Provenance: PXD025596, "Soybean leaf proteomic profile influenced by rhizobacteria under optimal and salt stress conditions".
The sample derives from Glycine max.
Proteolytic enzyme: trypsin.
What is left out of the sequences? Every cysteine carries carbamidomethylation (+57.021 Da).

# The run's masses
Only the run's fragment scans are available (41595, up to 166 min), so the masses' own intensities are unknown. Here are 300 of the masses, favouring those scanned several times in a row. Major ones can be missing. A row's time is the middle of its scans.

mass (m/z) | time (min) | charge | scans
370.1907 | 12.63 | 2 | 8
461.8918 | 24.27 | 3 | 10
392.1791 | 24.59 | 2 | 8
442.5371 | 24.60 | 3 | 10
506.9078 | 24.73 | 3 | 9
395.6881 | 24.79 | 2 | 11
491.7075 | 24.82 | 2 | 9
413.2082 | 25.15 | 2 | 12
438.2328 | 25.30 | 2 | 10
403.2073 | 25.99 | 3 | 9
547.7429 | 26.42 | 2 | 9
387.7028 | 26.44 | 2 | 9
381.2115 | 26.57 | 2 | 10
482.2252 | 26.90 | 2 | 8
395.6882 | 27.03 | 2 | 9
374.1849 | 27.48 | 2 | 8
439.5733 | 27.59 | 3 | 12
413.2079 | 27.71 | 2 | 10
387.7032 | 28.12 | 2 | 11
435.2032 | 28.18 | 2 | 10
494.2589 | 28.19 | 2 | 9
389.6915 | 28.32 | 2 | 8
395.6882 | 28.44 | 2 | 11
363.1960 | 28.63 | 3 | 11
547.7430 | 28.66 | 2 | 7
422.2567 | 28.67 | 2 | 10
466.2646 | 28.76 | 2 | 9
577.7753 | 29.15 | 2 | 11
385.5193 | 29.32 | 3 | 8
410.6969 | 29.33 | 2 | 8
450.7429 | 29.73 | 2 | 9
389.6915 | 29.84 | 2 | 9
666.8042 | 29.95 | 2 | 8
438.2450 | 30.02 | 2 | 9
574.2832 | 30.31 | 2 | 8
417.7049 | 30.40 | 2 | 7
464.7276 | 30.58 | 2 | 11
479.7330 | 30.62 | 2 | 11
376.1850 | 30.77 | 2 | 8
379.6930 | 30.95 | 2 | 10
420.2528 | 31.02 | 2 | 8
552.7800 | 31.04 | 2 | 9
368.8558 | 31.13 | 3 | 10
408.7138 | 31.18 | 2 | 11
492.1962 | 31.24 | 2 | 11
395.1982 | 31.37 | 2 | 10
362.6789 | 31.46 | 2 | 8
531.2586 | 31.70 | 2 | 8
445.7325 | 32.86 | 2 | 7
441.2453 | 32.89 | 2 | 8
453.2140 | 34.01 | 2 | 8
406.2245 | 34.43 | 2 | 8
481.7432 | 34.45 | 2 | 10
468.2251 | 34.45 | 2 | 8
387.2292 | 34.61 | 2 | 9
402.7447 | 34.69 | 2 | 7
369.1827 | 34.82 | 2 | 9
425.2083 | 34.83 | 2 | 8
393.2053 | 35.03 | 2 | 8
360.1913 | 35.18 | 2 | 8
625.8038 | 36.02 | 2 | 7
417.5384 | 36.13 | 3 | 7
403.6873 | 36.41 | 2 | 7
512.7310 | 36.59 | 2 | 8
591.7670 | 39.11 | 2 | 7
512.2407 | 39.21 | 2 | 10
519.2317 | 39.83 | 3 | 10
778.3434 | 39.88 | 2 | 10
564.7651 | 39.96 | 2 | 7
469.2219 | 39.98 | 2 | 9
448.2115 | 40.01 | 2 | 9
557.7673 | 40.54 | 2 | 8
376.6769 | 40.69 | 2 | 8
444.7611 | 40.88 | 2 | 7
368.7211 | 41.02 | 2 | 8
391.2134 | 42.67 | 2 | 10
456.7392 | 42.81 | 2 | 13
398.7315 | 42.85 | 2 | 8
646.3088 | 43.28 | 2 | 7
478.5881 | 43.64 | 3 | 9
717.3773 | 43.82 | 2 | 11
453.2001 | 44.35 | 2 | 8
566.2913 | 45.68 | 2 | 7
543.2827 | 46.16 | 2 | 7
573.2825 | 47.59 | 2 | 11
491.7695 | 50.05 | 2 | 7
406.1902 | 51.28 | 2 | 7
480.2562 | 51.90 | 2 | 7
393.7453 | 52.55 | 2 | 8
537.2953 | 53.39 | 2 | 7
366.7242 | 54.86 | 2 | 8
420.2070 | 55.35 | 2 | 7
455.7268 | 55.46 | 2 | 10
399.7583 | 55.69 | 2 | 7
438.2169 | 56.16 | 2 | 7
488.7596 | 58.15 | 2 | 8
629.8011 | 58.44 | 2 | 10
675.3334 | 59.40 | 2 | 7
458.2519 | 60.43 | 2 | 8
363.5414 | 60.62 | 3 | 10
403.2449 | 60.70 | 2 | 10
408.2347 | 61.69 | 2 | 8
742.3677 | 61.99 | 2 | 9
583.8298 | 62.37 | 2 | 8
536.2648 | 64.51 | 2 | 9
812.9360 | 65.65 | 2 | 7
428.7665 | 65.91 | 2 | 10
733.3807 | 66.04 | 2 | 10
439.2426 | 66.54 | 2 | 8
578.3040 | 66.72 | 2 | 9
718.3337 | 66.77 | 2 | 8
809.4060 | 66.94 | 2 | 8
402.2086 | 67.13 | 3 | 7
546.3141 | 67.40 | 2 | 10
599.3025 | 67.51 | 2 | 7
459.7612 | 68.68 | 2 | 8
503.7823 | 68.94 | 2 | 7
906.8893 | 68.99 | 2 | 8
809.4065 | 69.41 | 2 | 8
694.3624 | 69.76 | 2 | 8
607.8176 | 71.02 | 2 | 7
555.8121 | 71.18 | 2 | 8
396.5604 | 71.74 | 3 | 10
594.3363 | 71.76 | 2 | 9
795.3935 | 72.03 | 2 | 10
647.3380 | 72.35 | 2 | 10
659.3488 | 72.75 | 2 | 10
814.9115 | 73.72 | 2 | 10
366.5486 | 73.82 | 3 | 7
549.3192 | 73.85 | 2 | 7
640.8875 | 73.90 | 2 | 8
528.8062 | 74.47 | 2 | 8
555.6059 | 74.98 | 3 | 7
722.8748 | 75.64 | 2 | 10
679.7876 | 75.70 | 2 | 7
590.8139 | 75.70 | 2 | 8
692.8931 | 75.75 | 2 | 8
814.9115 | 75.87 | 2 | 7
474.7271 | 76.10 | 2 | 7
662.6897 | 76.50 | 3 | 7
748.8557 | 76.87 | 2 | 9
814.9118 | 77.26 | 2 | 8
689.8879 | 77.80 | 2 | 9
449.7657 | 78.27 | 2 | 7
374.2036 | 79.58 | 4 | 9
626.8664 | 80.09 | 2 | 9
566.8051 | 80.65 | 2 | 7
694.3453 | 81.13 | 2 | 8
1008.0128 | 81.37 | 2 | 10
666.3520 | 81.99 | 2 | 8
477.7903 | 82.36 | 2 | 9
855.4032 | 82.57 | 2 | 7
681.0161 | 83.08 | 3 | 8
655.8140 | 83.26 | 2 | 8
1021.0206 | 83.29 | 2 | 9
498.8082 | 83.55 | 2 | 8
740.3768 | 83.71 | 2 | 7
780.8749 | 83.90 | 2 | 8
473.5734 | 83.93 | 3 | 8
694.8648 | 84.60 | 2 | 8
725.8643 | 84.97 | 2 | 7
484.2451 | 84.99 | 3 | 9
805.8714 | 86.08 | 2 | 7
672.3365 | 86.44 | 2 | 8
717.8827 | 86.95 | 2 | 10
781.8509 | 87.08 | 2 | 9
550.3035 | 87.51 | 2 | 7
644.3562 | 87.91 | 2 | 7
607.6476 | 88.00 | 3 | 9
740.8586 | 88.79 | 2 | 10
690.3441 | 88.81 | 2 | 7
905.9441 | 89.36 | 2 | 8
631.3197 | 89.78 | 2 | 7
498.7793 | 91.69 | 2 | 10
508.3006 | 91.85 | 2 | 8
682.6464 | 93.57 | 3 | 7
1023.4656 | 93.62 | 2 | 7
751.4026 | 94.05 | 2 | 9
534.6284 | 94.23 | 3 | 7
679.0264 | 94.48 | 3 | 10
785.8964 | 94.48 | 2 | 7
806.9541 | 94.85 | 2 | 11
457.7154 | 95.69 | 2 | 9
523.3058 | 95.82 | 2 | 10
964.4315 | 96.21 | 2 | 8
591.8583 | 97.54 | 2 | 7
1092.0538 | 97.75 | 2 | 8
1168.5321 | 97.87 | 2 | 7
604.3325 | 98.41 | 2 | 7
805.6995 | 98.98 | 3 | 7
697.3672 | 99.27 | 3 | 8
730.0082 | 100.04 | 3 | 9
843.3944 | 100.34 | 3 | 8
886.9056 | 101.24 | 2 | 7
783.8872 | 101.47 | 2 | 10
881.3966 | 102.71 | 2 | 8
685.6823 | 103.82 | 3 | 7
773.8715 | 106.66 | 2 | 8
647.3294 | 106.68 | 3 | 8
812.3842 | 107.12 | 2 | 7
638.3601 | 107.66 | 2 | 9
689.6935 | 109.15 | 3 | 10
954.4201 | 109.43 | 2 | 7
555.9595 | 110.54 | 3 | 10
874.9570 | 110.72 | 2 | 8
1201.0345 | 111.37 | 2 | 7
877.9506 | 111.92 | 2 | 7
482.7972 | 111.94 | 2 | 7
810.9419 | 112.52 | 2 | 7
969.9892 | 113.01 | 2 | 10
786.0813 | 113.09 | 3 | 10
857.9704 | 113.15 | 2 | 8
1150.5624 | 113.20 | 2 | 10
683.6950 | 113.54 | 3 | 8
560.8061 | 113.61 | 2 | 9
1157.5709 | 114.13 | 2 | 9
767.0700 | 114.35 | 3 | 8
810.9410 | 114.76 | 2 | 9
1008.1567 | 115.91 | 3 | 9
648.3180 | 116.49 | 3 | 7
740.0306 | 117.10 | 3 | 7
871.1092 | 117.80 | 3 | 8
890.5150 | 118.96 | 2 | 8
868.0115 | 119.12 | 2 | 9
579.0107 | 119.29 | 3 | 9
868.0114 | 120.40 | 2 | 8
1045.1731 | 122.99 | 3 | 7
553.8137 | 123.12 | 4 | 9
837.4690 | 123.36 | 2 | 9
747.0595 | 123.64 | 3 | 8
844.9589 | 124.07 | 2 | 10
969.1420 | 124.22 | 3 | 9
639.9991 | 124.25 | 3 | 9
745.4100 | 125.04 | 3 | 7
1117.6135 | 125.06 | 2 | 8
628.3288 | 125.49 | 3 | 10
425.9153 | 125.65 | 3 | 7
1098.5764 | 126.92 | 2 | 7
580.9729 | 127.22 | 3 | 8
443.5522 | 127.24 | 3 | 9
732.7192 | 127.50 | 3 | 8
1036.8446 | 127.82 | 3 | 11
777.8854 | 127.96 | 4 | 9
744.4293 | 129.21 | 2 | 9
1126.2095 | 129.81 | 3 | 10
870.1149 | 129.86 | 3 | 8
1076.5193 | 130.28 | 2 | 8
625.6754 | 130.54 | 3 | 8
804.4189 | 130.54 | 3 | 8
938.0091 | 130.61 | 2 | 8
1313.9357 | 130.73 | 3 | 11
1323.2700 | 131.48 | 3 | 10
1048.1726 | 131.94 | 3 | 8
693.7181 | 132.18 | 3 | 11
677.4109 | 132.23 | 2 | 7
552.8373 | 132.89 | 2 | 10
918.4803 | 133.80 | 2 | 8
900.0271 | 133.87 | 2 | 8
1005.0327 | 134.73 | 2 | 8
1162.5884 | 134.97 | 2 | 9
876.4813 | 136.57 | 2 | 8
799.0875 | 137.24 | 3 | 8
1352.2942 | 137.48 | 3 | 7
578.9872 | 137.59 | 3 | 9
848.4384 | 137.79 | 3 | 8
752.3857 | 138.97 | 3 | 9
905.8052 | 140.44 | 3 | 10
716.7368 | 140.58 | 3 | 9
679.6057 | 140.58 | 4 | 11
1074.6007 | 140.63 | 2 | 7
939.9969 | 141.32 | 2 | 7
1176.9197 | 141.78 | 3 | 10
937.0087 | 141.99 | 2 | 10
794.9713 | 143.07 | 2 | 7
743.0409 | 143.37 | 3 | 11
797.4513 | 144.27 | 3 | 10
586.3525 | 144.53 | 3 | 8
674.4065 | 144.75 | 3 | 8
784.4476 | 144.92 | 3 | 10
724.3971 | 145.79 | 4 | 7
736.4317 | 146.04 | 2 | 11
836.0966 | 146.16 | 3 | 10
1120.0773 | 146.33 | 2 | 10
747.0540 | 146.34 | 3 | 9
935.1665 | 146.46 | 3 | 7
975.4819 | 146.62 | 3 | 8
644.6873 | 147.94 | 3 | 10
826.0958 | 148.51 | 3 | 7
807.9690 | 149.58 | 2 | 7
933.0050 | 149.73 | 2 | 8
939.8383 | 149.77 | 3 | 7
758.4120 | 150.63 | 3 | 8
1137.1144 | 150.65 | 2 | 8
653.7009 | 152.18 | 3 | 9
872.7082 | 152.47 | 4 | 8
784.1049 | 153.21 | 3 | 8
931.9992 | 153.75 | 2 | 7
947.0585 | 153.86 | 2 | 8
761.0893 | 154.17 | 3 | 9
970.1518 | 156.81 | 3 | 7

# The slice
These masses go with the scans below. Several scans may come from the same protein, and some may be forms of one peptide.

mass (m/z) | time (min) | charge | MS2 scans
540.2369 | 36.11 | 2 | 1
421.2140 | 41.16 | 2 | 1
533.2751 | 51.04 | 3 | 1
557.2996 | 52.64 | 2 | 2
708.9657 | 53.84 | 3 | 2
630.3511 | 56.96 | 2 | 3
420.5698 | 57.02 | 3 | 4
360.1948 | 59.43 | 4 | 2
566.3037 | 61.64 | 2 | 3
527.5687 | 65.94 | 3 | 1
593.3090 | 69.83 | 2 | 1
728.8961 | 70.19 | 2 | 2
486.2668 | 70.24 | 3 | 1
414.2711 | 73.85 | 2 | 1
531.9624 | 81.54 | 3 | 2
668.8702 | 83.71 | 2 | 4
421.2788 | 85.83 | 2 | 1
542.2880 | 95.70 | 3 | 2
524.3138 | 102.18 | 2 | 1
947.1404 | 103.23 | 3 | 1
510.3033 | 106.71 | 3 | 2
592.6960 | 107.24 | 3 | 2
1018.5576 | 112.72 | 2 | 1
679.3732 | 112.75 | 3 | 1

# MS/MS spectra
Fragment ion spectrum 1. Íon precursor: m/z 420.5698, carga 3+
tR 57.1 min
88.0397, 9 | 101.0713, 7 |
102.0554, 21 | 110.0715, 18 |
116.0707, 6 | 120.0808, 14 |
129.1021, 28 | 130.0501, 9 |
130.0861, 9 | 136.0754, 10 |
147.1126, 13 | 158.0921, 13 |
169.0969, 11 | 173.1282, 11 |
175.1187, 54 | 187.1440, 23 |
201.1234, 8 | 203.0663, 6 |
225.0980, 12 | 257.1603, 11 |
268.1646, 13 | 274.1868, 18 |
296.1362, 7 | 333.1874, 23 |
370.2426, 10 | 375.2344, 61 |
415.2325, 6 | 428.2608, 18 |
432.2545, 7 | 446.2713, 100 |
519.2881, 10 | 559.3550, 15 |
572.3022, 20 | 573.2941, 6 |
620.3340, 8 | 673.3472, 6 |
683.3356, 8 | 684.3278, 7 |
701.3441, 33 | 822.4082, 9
Ions assigned:
imm D 88.0397
imm Q 101.0713
imm E 102.0554
y1-17 158.0921
internal TV-28 173.1282
y1 175.1187
internal TV 201.1234
internal SD 203.0663
y2-17 257.1603
y2 274.1868
b3 370.2426
y3 375.2344
y4-18 428.2608
y4 446.2713
y5 559.3550
b5 572.3022
a6 673.3472
b6-18 683.3356
b6 701.3441
Match: KLQSDELATVR
Match confidence: confident
Other candidates: nothing close

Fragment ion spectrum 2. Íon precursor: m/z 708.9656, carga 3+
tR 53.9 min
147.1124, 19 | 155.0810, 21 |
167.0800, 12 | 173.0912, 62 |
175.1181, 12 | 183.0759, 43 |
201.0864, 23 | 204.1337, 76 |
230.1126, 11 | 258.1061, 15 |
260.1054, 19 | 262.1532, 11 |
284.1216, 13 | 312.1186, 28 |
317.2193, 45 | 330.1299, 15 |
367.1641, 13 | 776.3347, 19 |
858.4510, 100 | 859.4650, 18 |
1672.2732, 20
Ions assigned:
y1 147.1124
a2 173.0912
b2-18 183.0759
b2 201.0864
y2 204.1337
internal QE-28 230.1126
internal QE 258.1061
internal MQ 260.1054
b3-18 312.1186
y3 317.2193
b3 330.1299
y7 776.3347
Match: EAEMQEADDTTKDDNDIGK
Match confidence: probable
Other candidates: nothing close

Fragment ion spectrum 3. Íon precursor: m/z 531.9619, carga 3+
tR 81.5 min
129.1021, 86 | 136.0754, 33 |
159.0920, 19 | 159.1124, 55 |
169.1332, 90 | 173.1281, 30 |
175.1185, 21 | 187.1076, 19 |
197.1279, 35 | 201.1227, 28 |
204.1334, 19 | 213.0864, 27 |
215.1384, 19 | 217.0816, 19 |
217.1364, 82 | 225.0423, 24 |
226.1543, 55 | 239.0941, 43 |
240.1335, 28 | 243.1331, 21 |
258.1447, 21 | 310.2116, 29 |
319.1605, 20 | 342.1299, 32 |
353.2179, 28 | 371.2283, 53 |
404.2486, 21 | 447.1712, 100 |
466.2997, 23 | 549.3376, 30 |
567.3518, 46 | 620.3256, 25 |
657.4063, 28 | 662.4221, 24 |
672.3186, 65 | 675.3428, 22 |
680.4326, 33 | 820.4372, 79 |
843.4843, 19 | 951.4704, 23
Ions assigned:
y2-18 217.0816
b2-18 240.1335
b2 258.1447
internal IPV 310.2116
internal PDE 342.1299
b3-18 353.2179
b3 371.2283
y4 447.1712
b5-18 549.3376
b5 567.3518
b6-18 662.4221
y6 672.3186
b6 680.4326
Match: EKIPVILEPKPDES
Match confidence: probable
Other candidates: nothing close

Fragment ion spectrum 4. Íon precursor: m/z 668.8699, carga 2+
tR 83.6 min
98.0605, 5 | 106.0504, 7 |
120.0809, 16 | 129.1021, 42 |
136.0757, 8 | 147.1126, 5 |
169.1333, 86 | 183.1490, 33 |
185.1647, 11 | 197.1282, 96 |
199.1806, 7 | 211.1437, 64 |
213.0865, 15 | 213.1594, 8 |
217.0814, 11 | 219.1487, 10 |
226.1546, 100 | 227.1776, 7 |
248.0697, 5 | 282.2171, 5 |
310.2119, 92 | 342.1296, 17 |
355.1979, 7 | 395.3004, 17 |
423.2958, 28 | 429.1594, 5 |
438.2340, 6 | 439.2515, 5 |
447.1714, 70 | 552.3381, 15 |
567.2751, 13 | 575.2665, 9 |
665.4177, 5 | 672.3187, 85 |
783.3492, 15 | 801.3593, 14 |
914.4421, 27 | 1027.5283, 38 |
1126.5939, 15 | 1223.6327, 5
Compared with scan 3, the neutral mass is about 257.14 Da lighter. Recurring here: scan 3's y4 and y6. Shifted by that mass: scan 3's b5 to 310.2119 (b3 here), b6 to 423.2958 (b4 here).
Ions assigned:
y1 106.0504
internal PV-28 169.1333
a2 183.1490
internal VI-28 185.1647
internal PV 197.1282
b2 211.1437
internal PD 213.0865
internal VI 213.1594
y2-18 217.0814
internal PK 226.1546
a3 282.2171
b3 310.2119
internal PDE 342.1296
internal EPK 355.1979
a4 395.3004
b4 423.2958
y4-18 429.1594
internal PKPD 438.2340
y4 447.1714
internal PVILE 552.3381
internal PKPDE 567.2751
y5 575.2665
b6 665.4177
y6 672.3187
y7-18 783.3492
y7 801.3593
y8 914.4421
y9 1027.5283
y10 1126.5939
Match: IPVILEPKPDES
Match confidence: confident
Other candidates: nothing close

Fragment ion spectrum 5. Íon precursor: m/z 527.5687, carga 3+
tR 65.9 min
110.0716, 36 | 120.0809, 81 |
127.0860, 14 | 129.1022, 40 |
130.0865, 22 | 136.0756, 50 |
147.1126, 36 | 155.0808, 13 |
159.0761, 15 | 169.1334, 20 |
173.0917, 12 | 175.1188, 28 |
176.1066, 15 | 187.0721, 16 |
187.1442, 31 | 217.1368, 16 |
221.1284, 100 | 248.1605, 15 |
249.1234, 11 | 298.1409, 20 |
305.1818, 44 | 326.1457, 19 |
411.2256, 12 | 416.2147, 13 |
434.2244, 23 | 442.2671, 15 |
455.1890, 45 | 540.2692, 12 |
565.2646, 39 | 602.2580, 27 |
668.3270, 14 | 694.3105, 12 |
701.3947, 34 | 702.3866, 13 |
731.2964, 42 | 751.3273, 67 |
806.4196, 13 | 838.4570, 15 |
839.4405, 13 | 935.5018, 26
Ions assigned:
imm H 110.0716
imm F 120.0809
y1-18 129.1022
y1-17 130.0865
y1 147.1126
internal GT 159.0761
internal GE 187.0721
y2 248.1605
y3 305.1818
b3 326.1457
y4-18 416.2147
y4 434.2244
b4 455.1890
y5 565.2646
b5 602.2580
y6 694.3105
b6 731.2964
y7 751.3273
Match: STHEFEVGEMEGTK
Match confidence: confident
Other candidates: nothing close

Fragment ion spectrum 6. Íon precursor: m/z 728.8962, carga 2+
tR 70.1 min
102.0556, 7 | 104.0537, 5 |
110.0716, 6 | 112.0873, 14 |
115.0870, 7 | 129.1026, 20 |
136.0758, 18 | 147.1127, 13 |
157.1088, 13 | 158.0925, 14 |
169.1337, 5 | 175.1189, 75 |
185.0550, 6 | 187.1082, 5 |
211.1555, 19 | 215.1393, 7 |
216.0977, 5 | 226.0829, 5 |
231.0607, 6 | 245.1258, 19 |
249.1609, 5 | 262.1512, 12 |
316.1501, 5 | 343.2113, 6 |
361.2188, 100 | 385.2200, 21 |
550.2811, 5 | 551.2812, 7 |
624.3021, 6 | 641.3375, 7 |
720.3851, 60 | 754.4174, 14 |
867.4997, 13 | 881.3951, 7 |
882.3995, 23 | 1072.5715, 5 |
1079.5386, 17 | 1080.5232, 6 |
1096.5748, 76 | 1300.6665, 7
Ions assigned:
imm E 102.0556
imm R-17 112.0873
y1-18 157.1088
y1-17 158.0925
y1 175.1189
internal VS 187.1082
y2-17 245.1258
y2 262.1512
y3-18 343.2113
y3 361.2188
b3 385.2200
b5-17 624.3021
b5 641.3375
precursor-17^2+ 720.3851
b6 754.4174
b7 867.4997
y9 1072.5715
b9-17 1079.5386
b9 1096.5748
y11 1300.6665
Match: RVEQQLINDVSR
Match confidence: confident
Other candidates: nothing close

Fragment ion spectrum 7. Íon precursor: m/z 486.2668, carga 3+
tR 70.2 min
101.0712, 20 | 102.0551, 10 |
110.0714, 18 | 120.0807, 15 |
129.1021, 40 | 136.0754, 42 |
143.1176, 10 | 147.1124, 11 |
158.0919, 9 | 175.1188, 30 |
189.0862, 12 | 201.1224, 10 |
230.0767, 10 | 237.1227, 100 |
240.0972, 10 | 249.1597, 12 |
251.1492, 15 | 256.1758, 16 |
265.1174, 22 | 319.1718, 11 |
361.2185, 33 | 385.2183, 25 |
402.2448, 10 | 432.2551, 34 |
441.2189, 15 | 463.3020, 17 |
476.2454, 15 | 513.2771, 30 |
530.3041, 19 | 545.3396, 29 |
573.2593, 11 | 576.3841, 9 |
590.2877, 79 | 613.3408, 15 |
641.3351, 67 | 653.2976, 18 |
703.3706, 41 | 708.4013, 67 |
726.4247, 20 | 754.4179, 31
The same neutral mass as scan 6, in a different charge state and at about the same time. The peaks in common include scan 6's b3, b5, b6, y1 and y3.
Ions assigned:
imm Q 101.0712
imm E 102.0551
b2-17^2+ 120.0807
y1-17 158.0919
y1 175.1188
b2 256.1758
y3 361.2185
b3 385.2183
y4 476.2454
b4 513.2771
y5-17 573.2593
y5 590.2877
a5 613.3408
b5 641.3351
y6 703.3706
a6 726.4247
b6 754.4179
Match: RVEQQLINDVSR
Match confidence: confident
Other candidates: nothing close
Probable co-eluting peptide: TYYIISGR (2+), giving b2 265.1174, y3 319.1718, y4 432.2551, y5 545.3396, y6 708.4013

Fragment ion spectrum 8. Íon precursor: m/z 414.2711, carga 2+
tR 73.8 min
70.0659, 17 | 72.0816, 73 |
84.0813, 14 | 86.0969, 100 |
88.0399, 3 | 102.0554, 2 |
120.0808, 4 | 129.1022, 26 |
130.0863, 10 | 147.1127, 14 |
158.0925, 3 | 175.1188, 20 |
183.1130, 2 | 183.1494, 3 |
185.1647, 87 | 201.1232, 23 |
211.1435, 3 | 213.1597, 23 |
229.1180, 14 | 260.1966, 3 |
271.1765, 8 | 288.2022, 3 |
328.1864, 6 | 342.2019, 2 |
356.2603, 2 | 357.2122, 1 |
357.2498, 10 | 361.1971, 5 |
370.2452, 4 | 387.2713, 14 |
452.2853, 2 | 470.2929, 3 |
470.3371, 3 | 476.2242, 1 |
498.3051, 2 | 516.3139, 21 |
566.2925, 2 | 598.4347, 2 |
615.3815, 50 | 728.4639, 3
Ions assigned:
imm V 72.0816
imm L/I 86.0969
imm E 102.0554
y1-17 158.0925
y1 175.1188
a2 185.1647
internal VE-28 201.1232
b2 213.1597
internal VE 229.1180
y2-17 271.1765
y2 288.2022
internal VEV 328.1864
internal IVE 342.2019
y3-17 370.2452
y3 387.2713
y4-18 498.3051
y4 516.3139
y5 615.3815
y6 728.4639
Match: VIVEVLR
Match confidence: confident
Other candidates: nothing close

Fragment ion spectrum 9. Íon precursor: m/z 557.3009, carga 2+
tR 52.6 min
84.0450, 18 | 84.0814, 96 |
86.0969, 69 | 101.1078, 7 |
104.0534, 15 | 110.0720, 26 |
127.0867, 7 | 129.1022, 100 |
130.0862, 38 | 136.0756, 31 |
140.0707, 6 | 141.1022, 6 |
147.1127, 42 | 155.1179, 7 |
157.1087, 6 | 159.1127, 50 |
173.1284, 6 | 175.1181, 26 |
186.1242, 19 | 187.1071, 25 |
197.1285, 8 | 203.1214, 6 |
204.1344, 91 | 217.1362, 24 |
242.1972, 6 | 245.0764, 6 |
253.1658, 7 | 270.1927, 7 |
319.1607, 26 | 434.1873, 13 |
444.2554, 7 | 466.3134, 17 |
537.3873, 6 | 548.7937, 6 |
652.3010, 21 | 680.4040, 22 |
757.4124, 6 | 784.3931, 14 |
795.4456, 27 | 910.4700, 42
Ions assigned:
imm K-17 84.0814
imm L/I 86.0969
imm K 101.1078
y1-18 129.1022
y1-17 130.0862
y1 147.1127
y2-18 186.1242
y2-17 187.1071
internal PV 197.1285
y2 204.1344
a2 242.1972
b2-17 253.1658
b2 270.1927
y3 319.1607
y4 434.1873
b4 466.3134
b6 680.4040
b8 910.4700
Match: RLPVVDDDGK
Match confidence: confident
Other candidates: nothing close

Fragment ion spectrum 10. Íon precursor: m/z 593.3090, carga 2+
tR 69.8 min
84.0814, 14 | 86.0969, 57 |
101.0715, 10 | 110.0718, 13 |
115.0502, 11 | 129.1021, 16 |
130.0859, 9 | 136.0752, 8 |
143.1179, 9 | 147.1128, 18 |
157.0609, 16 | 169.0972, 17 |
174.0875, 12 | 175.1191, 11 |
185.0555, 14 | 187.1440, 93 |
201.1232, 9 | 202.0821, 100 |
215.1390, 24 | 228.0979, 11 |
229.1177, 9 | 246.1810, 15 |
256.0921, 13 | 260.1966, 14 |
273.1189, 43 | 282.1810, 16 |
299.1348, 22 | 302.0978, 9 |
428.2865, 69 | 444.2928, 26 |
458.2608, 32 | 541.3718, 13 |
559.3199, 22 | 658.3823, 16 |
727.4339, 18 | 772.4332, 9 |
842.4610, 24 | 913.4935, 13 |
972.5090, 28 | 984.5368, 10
Ions assigned:
imm K-17 84.0814
imm L/I 86.0969
y1-18 129.1021
y1-17 130.0859
y1 147.1128
internal PA 169.0972
a2 174.0875
b2-17 185.0555
b2 202.0821
b3-17 256.0921
y2 260.1966
b3 273.1189
internal LPA 282.1810
internal DGE 302.0978
y4 428.2865
y5 541.3718
y7 727.4339
y8 842.4610
y9 913.4935
y10 984.5368
Match: SNAADGELPALK
Match confidence: confident
Other candidates: nothing close

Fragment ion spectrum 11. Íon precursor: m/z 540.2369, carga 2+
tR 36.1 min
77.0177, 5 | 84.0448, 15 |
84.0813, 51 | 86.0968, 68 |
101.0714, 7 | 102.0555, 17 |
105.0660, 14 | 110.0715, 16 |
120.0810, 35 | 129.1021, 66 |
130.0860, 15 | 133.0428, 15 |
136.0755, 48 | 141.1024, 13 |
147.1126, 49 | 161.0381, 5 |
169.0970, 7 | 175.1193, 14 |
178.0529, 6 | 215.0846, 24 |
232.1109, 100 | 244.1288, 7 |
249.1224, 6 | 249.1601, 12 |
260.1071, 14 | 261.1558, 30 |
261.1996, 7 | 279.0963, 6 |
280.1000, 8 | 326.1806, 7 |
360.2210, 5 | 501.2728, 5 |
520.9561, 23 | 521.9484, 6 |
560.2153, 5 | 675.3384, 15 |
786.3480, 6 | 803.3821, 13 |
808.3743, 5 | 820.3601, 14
Ions assigned:
imm E-18 84.0448
imm K-17 84.0813
imm E 102.0555
y1-18 129.1021
y1-17 130.0860
a1 133.0428
y1 147.1126
a2 232.1109
y2-17 244.1288
b2 260.1071
y2 261.1558
y3 360.2210
y7 820.3601
Match: CVEDTDVNK
Match confidence: confident
Other candidates: nothing close

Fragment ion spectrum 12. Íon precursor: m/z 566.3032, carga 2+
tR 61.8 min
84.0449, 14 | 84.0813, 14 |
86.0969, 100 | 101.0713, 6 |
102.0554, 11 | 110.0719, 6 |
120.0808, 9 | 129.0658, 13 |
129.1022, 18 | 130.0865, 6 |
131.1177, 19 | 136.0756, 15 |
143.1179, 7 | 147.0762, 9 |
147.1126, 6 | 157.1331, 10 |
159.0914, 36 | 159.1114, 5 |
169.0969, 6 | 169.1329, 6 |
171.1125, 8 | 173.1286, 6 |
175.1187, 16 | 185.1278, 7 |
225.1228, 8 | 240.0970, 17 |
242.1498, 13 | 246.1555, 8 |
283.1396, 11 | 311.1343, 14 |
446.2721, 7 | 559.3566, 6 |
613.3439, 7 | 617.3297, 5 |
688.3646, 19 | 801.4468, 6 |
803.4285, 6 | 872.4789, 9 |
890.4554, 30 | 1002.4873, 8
Compared with scan 1, the neutral mass is about 128.10 Da lighter. The peaks in common include scan 1's y1, y4 and y5. Shifted by that mass: that scan's b3 to 242.1498 (b2 here).
Ions assigned:
imm E-18 84.0449
imm L/I 86.0969
imm Q 101.0713
imm E 102.0554
y1 175.1187
b2-17 225.1228
b2 242.1498
y4 446.2721
y5 559.3566
y7 803.4285
y8 890.4554
Match: LQSDELATVR
Match confidence: confident
Other candidates: nothing close

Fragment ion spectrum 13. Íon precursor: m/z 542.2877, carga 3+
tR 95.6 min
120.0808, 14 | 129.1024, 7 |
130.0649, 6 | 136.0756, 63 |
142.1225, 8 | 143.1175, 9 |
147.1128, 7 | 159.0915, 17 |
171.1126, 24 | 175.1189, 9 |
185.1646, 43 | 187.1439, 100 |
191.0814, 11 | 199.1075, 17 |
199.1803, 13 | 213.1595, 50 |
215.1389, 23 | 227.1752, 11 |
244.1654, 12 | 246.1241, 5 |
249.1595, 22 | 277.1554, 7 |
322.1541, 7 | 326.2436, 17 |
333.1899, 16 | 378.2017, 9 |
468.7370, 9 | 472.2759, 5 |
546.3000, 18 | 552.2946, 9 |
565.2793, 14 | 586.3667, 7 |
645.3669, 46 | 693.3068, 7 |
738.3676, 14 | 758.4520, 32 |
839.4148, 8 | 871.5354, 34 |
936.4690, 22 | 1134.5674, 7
Ions assigned:
y1-18 129.1024
imm Y 136.0756
y1 147.1128
imm W 159.0915
a2 187.1439
b2 215.1389
y2 244.1654
b3 378.2017
y8^2+ 468.7370
internal PTWGNH 693.3068
y6 738.3676
y7 839.4148
y8 936.4690
y10 1134.5674
Match: TIYLPTPTWGNHPK
Match confidence: confident
Other candidates: nothing close

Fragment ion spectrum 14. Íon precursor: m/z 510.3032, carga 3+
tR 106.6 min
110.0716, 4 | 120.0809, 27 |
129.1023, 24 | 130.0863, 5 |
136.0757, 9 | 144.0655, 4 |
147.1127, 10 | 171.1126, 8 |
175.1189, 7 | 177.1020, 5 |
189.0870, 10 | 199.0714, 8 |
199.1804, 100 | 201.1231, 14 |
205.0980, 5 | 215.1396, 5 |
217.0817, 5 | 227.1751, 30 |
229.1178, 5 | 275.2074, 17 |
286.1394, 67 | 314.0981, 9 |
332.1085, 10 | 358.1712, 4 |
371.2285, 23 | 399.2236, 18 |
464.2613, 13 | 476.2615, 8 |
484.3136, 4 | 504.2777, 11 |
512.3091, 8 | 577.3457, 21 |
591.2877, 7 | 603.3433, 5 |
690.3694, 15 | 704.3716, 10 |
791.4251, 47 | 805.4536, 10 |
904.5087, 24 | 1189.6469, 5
Ions assigned:
y1-18 129.1023
y1-17 130.0863
y1 147.1127
internal LG 171.1126
internal TS 189.0870
a2 199.1804
internal DI-28 201.1231
internal IT 215.1396
b2 227.1751
internal DI 229.1178
y2 275.2074
internal LGD 286.1394
internal NDK 358.1712
internal ILGD 399.2236
a5 484.3136
y4 504.2777
b5 512.3091
y5 603.3433
y7 791.4251
y8 904.5087
y11 1189.6469
Match: LILGDIITSVNDKK
Match confidence: confident
Other candidates: nothing close
Probable co-eluting peptide: DTDILAAFR (2+), giving y1 175.1189, b2 217.0817, b3 332.1085, y4 464.2613, y5 577.3457, y7 805.4536

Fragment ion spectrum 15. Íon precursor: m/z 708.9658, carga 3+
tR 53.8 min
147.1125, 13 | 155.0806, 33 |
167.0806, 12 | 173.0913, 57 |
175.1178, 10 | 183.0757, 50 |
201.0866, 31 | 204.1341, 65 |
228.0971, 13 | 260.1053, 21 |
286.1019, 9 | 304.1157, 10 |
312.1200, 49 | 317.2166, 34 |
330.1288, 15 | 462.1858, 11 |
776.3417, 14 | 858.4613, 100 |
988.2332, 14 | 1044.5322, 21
Same precursor as scan 2 and at about the same time. Shared peaks include that scan's b2, b3, y1, y2, y3 and y7.
Ions assigned:
y1 147.1125
a2 173.0913
b2-18 183.0757
b2 201.0866
y2 204.1341
internal MQ 260.1053
b3-18 312.1200
y3 317.2166
b3 330.1288
y7 776.3417
Match: EAEMQEADDTTKDDNDIGK
Match confidence: probable
Other candidates: nothing close

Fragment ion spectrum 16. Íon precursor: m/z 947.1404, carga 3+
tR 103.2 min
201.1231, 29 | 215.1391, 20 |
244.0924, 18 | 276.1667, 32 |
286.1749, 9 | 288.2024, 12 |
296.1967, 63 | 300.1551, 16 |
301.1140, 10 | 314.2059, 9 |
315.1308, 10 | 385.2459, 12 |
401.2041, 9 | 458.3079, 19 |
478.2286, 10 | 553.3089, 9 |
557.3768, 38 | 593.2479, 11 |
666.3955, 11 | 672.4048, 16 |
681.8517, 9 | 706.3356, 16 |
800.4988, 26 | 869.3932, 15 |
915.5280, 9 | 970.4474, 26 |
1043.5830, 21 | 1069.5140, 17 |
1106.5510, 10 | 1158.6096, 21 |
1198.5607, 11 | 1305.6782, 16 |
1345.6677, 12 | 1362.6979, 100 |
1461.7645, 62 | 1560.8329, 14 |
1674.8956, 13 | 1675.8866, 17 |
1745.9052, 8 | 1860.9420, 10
Ions assigned:
b2 201.1231
internal TL 215.1391
internal DQ 244.0924
internal TLA 286.1749
y2 288.2024
b3-18 296.1967
internal LAD 300.1551
internal DAN 301.1140
b3 314.2059
internal ADQ 315.1308
b4 385.2459
internal TLAD 401.2041
y4 458.3079
y5 557.3768
y6 672.4048
y12^2+ 681.8517
y7 800.4988
y8 915.5280
y9 1043.5830
y20^2+ 1106.5510
y10 1158.6096
y11 1305.6782
y12-17 1345.6677
y12 1362.6979
y13 1461.7645
y14 1560.8329
y15 1674.8956
y15 iso1 1675.8866
y16 1745.9052
y17 1860.9420
Match: VTLADQSTYDANVVGFDQDKDVAVLR
Match confidence: confident
Other candidates: nothing close
Probable co-eluting peptide: IPDALRPPSNTGSGEFEVTYLDSDTR (3+), giving y2 276.1667, y4 478.2286, y5 593.2479, b6 666.3955, y6 706.3356, y7 869.3932, y8 970.4474, y9 1069.5140, y10 1198.5607

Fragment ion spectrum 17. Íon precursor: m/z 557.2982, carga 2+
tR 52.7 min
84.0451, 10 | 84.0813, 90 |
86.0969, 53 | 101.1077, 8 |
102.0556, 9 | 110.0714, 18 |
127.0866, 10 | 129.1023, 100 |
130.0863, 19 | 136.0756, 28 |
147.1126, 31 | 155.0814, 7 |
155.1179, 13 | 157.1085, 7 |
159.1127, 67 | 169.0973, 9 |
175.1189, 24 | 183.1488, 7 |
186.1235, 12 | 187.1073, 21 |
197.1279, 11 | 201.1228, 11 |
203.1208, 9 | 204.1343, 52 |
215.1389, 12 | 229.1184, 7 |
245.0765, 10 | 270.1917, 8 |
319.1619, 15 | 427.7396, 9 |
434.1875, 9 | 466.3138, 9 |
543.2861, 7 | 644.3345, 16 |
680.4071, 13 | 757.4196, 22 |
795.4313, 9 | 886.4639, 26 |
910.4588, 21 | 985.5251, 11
The same precursor as scan 9 and at about the same time. The peaks in common include that scan's b2, b4, b6, b8, y1, y2, y3 and y4.
Ions assigned:
imm K-17 84.0813
imm L/I 86.0969
imm K 101.1077
y1-18 129.1023
y1-17 130.0863
y1 147.1126
y2-18 186.1235
y2-17 187.1073
y2 204.1343
b2 270.1917
y3 319.1619
y4 434.1875
b4 466.3138
b6 680.4071
b7 795.4313
b8 910.4588
Match: RLPVVDDDGK
Match confidence: confident
Other candidates: nothing close

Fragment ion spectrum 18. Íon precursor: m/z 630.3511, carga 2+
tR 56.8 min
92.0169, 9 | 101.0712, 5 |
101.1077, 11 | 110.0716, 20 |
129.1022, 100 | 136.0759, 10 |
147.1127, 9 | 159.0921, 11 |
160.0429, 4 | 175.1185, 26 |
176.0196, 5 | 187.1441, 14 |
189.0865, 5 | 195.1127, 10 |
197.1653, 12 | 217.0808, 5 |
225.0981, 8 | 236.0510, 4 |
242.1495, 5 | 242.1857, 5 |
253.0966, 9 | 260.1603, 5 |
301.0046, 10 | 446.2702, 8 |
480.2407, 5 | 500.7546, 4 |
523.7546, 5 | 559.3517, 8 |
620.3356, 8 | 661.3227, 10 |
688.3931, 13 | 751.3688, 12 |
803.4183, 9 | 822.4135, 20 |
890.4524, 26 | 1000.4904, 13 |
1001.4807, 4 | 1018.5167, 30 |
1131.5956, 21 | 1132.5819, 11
Same neutral mass as scan 1, at another charge and at about the same time. Recurring here: scan 1's y1, y4 and y5.
Ions assigned:
imm Q 101.0712
a1 101.1077
y1 175.1185
b2 242.1857
y4 446.2702
y9-18^2+ 500.7546
y5 559.3517
y6 688.3931
y7 803.4183
y8 890.4524
y9-18 1000.4904
y9-17 1001.4807
y9 1018.5167
y10 1131.5956
Match: KLQSDELATVR
Match confidence: confident
Other candidates: nothing close

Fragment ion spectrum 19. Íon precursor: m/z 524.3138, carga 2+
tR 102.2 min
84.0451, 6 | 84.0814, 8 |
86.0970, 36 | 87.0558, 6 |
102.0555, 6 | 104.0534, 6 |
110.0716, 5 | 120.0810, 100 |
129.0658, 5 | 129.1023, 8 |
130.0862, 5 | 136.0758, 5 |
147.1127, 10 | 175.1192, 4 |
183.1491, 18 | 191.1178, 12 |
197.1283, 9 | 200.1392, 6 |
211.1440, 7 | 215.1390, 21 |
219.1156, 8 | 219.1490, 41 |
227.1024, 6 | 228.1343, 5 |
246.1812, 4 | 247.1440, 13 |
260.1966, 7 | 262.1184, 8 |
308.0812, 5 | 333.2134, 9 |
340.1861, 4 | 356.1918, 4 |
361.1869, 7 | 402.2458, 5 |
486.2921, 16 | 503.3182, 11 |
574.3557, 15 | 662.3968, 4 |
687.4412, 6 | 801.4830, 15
Ions assigned:
imm K-17 84.0814
imm L/I 86.0970
imm N 87.0558
imm F 120.0810
internal AG 129.0658
y1-18 129.1023
y1-17 130.0862
y1 147.1127
internal NL-28 200.1392
a2 219.1490
internal NL 228.1343
y2 246.1812
b2 247.1440
internal FN 262.1184
y3 333.2134
internal NLAG 356.1918
b3 361.1869
y5-17 486.2921
y5 503.3182
y6 574.3557
y7 687.4412
y8 801.4830
Match: VFNLAGLSVK
Match confidence: confident
Other candidates: nothing close

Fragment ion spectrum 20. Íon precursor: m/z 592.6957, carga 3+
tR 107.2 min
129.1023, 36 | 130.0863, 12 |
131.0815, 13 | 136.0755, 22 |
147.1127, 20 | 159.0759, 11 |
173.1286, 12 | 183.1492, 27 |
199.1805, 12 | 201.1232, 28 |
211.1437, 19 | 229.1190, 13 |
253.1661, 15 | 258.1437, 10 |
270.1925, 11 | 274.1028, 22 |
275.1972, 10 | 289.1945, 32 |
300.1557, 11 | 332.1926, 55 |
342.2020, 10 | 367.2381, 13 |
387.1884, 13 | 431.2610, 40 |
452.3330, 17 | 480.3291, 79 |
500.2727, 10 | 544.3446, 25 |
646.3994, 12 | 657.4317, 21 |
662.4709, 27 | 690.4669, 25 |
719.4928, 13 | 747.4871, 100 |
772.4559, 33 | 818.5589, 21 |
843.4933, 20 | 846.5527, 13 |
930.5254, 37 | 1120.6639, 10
Ions assigned:
y1-18 129.1023
y1-17 130.0863
internal SA-28 131.0815
y1 147.1127
internal SA 159.0759
internal PI-28 183.1492
internal DL-28 201.1232
internal PI 211.1437
internal DL 229.1190
b2-17 253.1661
y2-17 258.1437
b2 270.1925
internal SAD 274.1028
b5^2+ 289.1945
internal ADL 300.1557
y3 332.1926
internal DLL 342.2020
internal SADL 387.1884
y4 431.2610
a4 452.3330
b4 480.3291
y5 544.3446
y6 657.4317
a6 662.4709
b6 690.4669
a7 719.4928
b7 747.4871
y7 772.4559
a8 818.5589
y8 843.4933
b8 846.5527
y9 930.5254
Match: LRPIPIGVSADLLVGQK
Match confidence: confident
Other candidates: nothing close

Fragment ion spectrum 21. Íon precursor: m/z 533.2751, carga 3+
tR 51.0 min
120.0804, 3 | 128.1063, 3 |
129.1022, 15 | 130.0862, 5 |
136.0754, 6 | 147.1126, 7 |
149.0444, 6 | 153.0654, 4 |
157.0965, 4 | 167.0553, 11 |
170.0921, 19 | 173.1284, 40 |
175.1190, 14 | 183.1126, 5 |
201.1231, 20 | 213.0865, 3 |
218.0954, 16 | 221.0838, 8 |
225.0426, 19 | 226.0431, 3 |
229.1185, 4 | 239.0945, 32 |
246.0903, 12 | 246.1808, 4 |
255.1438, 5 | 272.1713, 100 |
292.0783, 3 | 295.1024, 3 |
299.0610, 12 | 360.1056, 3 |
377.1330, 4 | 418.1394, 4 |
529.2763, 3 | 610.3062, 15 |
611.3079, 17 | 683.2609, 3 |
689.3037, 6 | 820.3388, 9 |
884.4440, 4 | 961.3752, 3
Ions assigned:
y1-18 129.1022
y1-17 130.0862
y1 147.1126
a2 173.1284
b2-18 183.1126
b2 201.1231
y2 246.1808
y7 884.4440
Match: TVEVEGVDKEEHVK
Match confidence: probable
Other candidates: nothing close
Probable co-eluting peptide: NMMCAADPR (2+), giving y1 175.1190, b2 246.0903, y2 272.1713, b3 377.1330, y5 529.2763, y6 689.3037, y7 820.3388

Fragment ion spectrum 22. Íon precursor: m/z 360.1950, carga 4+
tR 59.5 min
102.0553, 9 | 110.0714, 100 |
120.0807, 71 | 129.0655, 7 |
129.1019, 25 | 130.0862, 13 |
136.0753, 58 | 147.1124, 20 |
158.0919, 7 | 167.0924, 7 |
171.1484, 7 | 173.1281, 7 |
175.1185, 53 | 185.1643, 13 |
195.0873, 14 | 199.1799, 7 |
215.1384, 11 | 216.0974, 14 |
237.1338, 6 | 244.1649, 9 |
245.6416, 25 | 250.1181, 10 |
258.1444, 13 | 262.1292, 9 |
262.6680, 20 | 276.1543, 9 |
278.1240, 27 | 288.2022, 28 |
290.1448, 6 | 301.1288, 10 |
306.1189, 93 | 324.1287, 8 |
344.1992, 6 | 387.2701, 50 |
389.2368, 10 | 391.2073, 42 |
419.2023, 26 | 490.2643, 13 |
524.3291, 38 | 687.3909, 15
Ions assigned:
a1 102.0553
imm H 110.0714
imm Y 136.0753
y1-17 158.0919
internal GH-28 167.0924
y1 175.1185
internal GH 195.0873
internal TN 216.0974
internal HV 237.1338
y4^2+ 262.6680
y2 288.2022
internal YH 301.1288
b3-18 306.1189
b3 324.1287
y5^2+ 344.1992
y3 387.2701
b4-18 419.2023
y4 524.3291
y5 687.3909
Match: EGHIVTNYHVIR
Match confidence: confident
Other candidates: nothing close

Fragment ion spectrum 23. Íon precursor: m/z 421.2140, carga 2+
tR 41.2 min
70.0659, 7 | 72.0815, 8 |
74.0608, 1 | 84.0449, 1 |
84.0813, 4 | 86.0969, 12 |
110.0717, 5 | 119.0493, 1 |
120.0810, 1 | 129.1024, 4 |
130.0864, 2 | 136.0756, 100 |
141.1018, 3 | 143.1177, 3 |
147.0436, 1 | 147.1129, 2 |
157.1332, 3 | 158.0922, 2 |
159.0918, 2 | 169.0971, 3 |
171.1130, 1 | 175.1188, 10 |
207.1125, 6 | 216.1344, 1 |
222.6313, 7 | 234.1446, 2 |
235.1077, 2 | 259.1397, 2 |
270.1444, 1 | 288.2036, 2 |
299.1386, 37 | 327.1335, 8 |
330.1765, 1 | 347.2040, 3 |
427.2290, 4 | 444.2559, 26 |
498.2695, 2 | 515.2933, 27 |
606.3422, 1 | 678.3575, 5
Ions assigned:
imm P 70.0659
imm T 74.0608
imm Y 136.0756
internal AP-28 141.1018
y1-17 158.0922
internal AP 169.0971
y1 175.1188
internal YA-28 207.1125
y4^2+ 222.6313
internal YA 235.1077
y2-17 259.1397
internal PAT 270.1444
a2 299.1386
b2 327.1335
y3-17 330.1765
y3 347.2040
y4-17 427.2290
y4 444.2559
y5-17 498.2695
y5 515.2933
y6 678.3575
Match: YYAPATR
Match confidence: confident
Other candidates: nothing close

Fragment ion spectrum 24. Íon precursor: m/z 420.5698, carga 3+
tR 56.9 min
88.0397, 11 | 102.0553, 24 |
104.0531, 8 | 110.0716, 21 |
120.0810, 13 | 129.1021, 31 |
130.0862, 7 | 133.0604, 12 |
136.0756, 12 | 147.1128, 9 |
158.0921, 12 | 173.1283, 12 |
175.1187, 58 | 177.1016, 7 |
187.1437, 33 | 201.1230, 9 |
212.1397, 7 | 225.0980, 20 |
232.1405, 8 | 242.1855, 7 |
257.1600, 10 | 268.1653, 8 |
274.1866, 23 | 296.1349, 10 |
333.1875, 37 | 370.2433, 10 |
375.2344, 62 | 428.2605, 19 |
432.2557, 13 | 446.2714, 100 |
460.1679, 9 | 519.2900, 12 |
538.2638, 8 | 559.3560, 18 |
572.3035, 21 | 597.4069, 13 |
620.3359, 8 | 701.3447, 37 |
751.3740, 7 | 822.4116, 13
The same precursor as scan 1 and at about the same time. Shared peaks include scan 1's b3, b5, b6, y1, y2, y3, y4 and y5.
Ions assigned:
imm D 88.0397
imm E 102.0553
y1-17 158.0921
internal TV-28 173.1283
y1 175.1187
internal TV 201.1230
b2 242.1855
y2-17 257.1600
y2 274.1866
b3 370.2433
y3 375.2344
y4-18 428.2605
y4 446.2714
internal QSDE 460.1679
y5 559.3560
b5 572.3035
b6 701.3447
Match: KLQSDELATVR
Match confidence: confident
Other candidates: nothing close

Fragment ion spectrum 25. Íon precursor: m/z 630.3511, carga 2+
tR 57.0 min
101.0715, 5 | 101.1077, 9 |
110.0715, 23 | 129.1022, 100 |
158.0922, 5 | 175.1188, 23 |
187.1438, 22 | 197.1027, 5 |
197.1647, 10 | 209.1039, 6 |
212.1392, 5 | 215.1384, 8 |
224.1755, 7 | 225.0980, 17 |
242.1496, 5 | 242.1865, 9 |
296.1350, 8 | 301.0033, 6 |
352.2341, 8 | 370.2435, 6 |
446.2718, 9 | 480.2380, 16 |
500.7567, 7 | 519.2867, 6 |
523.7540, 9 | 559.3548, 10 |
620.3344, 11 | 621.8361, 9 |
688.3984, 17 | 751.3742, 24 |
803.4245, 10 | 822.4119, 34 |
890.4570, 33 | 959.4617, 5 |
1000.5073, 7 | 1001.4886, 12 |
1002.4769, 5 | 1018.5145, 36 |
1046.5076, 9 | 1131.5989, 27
Same precursor as scan 18 and at about the same time. Recurring here: that scan's y1, y4, y5, y6, y7, y8, y9 and y10.
Ions assigned:
imm Q 101.0715
a1 101.1077
y1-17 158.0922
y1 175.1188
b2-18 224.1755
internal LQ 242.1496
b2 242.1865
b3-18 352.2341
b3 370.2435
y4 446.2718
y9-18^2+ 500.7567
y5 559.3548
precursor-17^2+ 621.8361
y6 688.3984
y7 803.4245
y8 890.4570
y9-18 1000.5073
y9-17 1001.4886
y9 1018.5145
y10 1131.5989
Match: KLQSDELATVR
Match confidence: confident
Other candidates: nothing close

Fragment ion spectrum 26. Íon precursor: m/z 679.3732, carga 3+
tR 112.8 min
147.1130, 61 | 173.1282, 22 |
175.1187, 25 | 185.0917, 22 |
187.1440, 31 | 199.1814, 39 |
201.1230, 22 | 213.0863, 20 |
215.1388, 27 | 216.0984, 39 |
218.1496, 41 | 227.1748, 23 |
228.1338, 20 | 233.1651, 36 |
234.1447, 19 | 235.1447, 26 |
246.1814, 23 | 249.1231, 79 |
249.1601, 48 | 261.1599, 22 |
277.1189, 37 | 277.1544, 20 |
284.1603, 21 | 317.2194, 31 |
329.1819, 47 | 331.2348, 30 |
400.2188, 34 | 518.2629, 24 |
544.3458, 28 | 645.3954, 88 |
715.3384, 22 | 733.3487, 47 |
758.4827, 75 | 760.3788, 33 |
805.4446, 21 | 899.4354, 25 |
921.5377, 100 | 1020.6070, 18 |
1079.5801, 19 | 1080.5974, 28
Ions assigned:
y1 147.1130
internal PS 185.0917
internal IT-28 187.1440
internal IT 215.1388
internal NT 216.0984
internal NL 228.1338
a2 233.1651
y2 246.1814
internal YI-28 249.1601
b2 261.1599
internal YI 277.1544
internal PSV 284.1603
y3 317.2194
internal ITN 329.1819
internal TNLA 400.2188
b4 518.2629
y5 544.3458
y6 645.3954
b6-18 715.3384
b6 733.3487
y7 758.4827
b8-18 899.4354
y8 921.5377
y9 1020.6070
Match: LFQENTPSVVYITNLAVK
Match confidence: confident
Other candidates: nothing close

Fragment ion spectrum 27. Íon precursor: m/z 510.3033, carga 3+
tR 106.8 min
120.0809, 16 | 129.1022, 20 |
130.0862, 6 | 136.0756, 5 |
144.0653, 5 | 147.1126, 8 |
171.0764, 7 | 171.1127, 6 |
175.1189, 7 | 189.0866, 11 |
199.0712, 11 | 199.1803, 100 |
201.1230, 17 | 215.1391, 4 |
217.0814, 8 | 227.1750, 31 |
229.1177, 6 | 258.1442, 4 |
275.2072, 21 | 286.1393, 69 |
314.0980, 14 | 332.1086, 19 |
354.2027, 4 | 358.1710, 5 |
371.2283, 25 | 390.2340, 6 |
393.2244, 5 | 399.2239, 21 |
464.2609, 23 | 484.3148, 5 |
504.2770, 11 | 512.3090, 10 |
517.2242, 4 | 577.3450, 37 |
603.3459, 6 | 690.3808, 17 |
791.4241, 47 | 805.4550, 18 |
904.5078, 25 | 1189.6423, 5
Same precursor as scan 14 and at about the same time. The peaks in common include that scan's b5, y1, y2, y4, y5, y7, y8 and y11.
Ions assigned:
y1-18 129.1022
y1-17 130.0862
y1 147.1126
internal TS-18 171.0764
internal LG 171.1127
internal TS 189.0866
a2 199.1803
internal DI-28 201.1230
internal IT 215.1391
b2 227.1750
internal DI 229.1177
y2 275.2072
internal LGD 286.1393
internal NDK 358.1710
y3 390.2340
internal ILGD 399.2239
a5 484.3148
y4 504.2770
b5 512.3090
y5 603.3459
y6 690.3808
y7 791.4241
y8 904.5078
y11 1189.6423
Match: LILGDIITSVNDKK
Match confidence: confident
Other candidates: nothing close
Probable co-eluting peptide: DTDILAAFR (2+), giving y1 175.1189, b2 217.0814, b3 332.1086, y3 393.2244, y4 464.2609, y5 577.3450, y7 805.4550

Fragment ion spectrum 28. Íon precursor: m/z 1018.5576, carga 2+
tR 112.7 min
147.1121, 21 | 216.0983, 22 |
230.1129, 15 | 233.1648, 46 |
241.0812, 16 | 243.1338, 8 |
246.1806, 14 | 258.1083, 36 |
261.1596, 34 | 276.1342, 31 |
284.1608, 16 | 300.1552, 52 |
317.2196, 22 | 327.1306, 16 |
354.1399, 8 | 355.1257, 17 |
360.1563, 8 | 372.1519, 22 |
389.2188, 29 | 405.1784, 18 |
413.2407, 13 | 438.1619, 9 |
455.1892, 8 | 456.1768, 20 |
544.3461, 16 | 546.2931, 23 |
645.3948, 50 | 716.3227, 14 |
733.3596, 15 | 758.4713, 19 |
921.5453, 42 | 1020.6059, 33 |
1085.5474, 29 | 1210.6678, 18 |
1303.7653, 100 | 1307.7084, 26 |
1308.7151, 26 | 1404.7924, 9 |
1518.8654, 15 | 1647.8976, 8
The same neutral mass as scan 26, at another charge and at about the same time. Recurring here: that scan's y1, y2, y3, y5, y6, y7, y8 and y9.
Ions assigned:
y1 147.1121
internal NT 216.0983
internal QE-28 230.1129
a2 233.1648
y2 246.1806
internal QE 258.1083
b2 261.1596
internal FQ 276.1342
internal PSV 284.1608
y3 317.2196
internal QEN-18 354.1399
internal QEN 372.1519
b3 389.2188
internal FQE 405.1784
y5 544.3461
internal PSVVY 546.2931
y6 645.3948
b6-17 716.3227
b6 733.3596
y7 758.4713
y8 921.5453
y9 1020.6059
y12 1303.7653
y13 1404.7924
y14 1518.8654
y15 1647.8976
Match: LFQENTPSVVYITNLAVK
Match confidence: confident
Other candidates: nothing close

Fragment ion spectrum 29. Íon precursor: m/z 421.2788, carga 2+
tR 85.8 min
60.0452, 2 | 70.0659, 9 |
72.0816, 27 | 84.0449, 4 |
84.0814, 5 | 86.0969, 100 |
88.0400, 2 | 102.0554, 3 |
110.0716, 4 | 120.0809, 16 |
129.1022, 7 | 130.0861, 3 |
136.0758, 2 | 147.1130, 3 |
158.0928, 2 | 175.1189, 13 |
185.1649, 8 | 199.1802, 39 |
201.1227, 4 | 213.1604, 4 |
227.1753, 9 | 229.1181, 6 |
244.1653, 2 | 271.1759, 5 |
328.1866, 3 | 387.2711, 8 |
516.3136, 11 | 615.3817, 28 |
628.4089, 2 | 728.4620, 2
Ions assigned:
imm V 72.0816
imm E-18 84.0449
imm L/I 86.0969
imm E 102.0554
y1-17 158.0928
y1 175.1189
internal IV-28 185.1649
a2 199.1802
internal VE-28 201.1227
internal IV 213.1604
b2 227.1753
internal VE 229.1181
y2-17 271.1759
internal VEV 328.1866
y3 387.2711
y4 516.3136
y5 615.3817
y6 728.4620
Match: LIVEVLR
Match confidence: confident
Other candidates: nothing close

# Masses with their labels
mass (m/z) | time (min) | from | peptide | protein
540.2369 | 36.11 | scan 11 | CVEDTDVNK | MBD domain-containing protein (C6T9F2)
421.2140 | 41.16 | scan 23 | YYAPATR | AAT
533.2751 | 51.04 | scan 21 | TVEVEGVDKEEHVK | MBD domain-containing protein (C6T9F2)
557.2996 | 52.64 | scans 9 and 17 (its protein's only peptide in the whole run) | RLPVVDDDGK | CBS domain-containing protein (I1JE13) (rests on one peptide)
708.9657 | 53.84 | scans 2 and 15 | EAEMQEADDTTKDDNDIGK | MBD domain-containing protein (C6T9F2)
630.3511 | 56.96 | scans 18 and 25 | KLQSDELATVR | PDZ domain-containing protein (I1N5Q9)
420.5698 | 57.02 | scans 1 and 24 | KLQSDELATVR | PDZ domain-containing protein (I1N5Q9)
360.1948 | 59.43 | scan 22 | EGHIVTNYHVIR | PDZ domain-containing protein (I1N5Q9)
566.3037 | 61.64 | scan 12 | LQSDELATVR | PDZ domain-containing protein (I1N5Q9)
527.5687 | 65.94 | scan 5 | STHEFEVGEMEGTK | MBD domain-containing protein (C6T9F2)
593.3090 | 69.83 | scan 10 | SNAADGELPALK | MBD domain-containing protein (C6T9F2)
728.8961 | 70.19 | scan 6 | RVEQQLINDVSR | AAT
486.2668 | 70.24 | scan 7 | RVEQQLINDVSR | AAT
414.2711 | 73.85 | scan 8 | VIVEVLR | PDZ domain-containing protein (I1N5Q9)
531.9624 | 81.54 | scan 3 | EKIPVILEPKPDES | PDZ domain-containing protein (I1N5Q9)
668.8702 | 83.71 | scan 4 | IPVILEPKPDES | PDZ domain-containing protein (I1N5Q9)
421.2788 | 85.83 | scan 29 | LIVEVLR | a variant or close relative of PDZ domain-containing protein (I1N5Q9)
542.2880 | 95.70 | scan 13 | TIYLPTPTWGNHPK | AAT
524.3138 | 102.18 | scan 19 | VFNLAGLSVK | AAT
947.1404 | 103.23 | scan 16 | VTLADQSTYDANVVGFDQDKDVAVLR | PDZ domain-containing protein (I1N5Q9)
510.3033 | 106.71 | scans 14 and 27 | LILGDIITSVNDKK | PDZ domain-containing protein (I1N5Q9)
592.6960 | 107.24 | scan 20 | LRPIPIGVSADLLVGQK | PDZ domain-containing protein (I1N5Q9)
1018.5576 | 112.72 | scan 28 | LFQENTPSVVYITNLAVK | PDZ domain-containing protein (I1N5Q9)
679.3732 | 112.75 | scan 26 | LFQENTPSVVYITNLAVK | PDZ domain-containing protein (I1N5Q9)

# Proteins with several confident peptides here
- Scans 1, 3, 4, 8, 12, 14, 16, 18, 20, 22, 24, 25, 26, 27, 28 and 29: 11 peptides of PDZ domain-containing protein (LOC100783304, I1N5Q9) or of its close relatives.
- Scans 2, 5, 10, 11, 15 and 21: 5 peptides of MBD domain-containing protein (LOC100813840, C6T9F2). These scans cover residues 129-147, 160-168, 190-201 and 251-278 of its 306 residues.
- Scans 6, 7, 13, 19 and 23: 4 peptides of Aspartate aminotransferase (AAT, O48548). These scans cover residues 105-116, 177-200 and 204-210 of its 456 residues.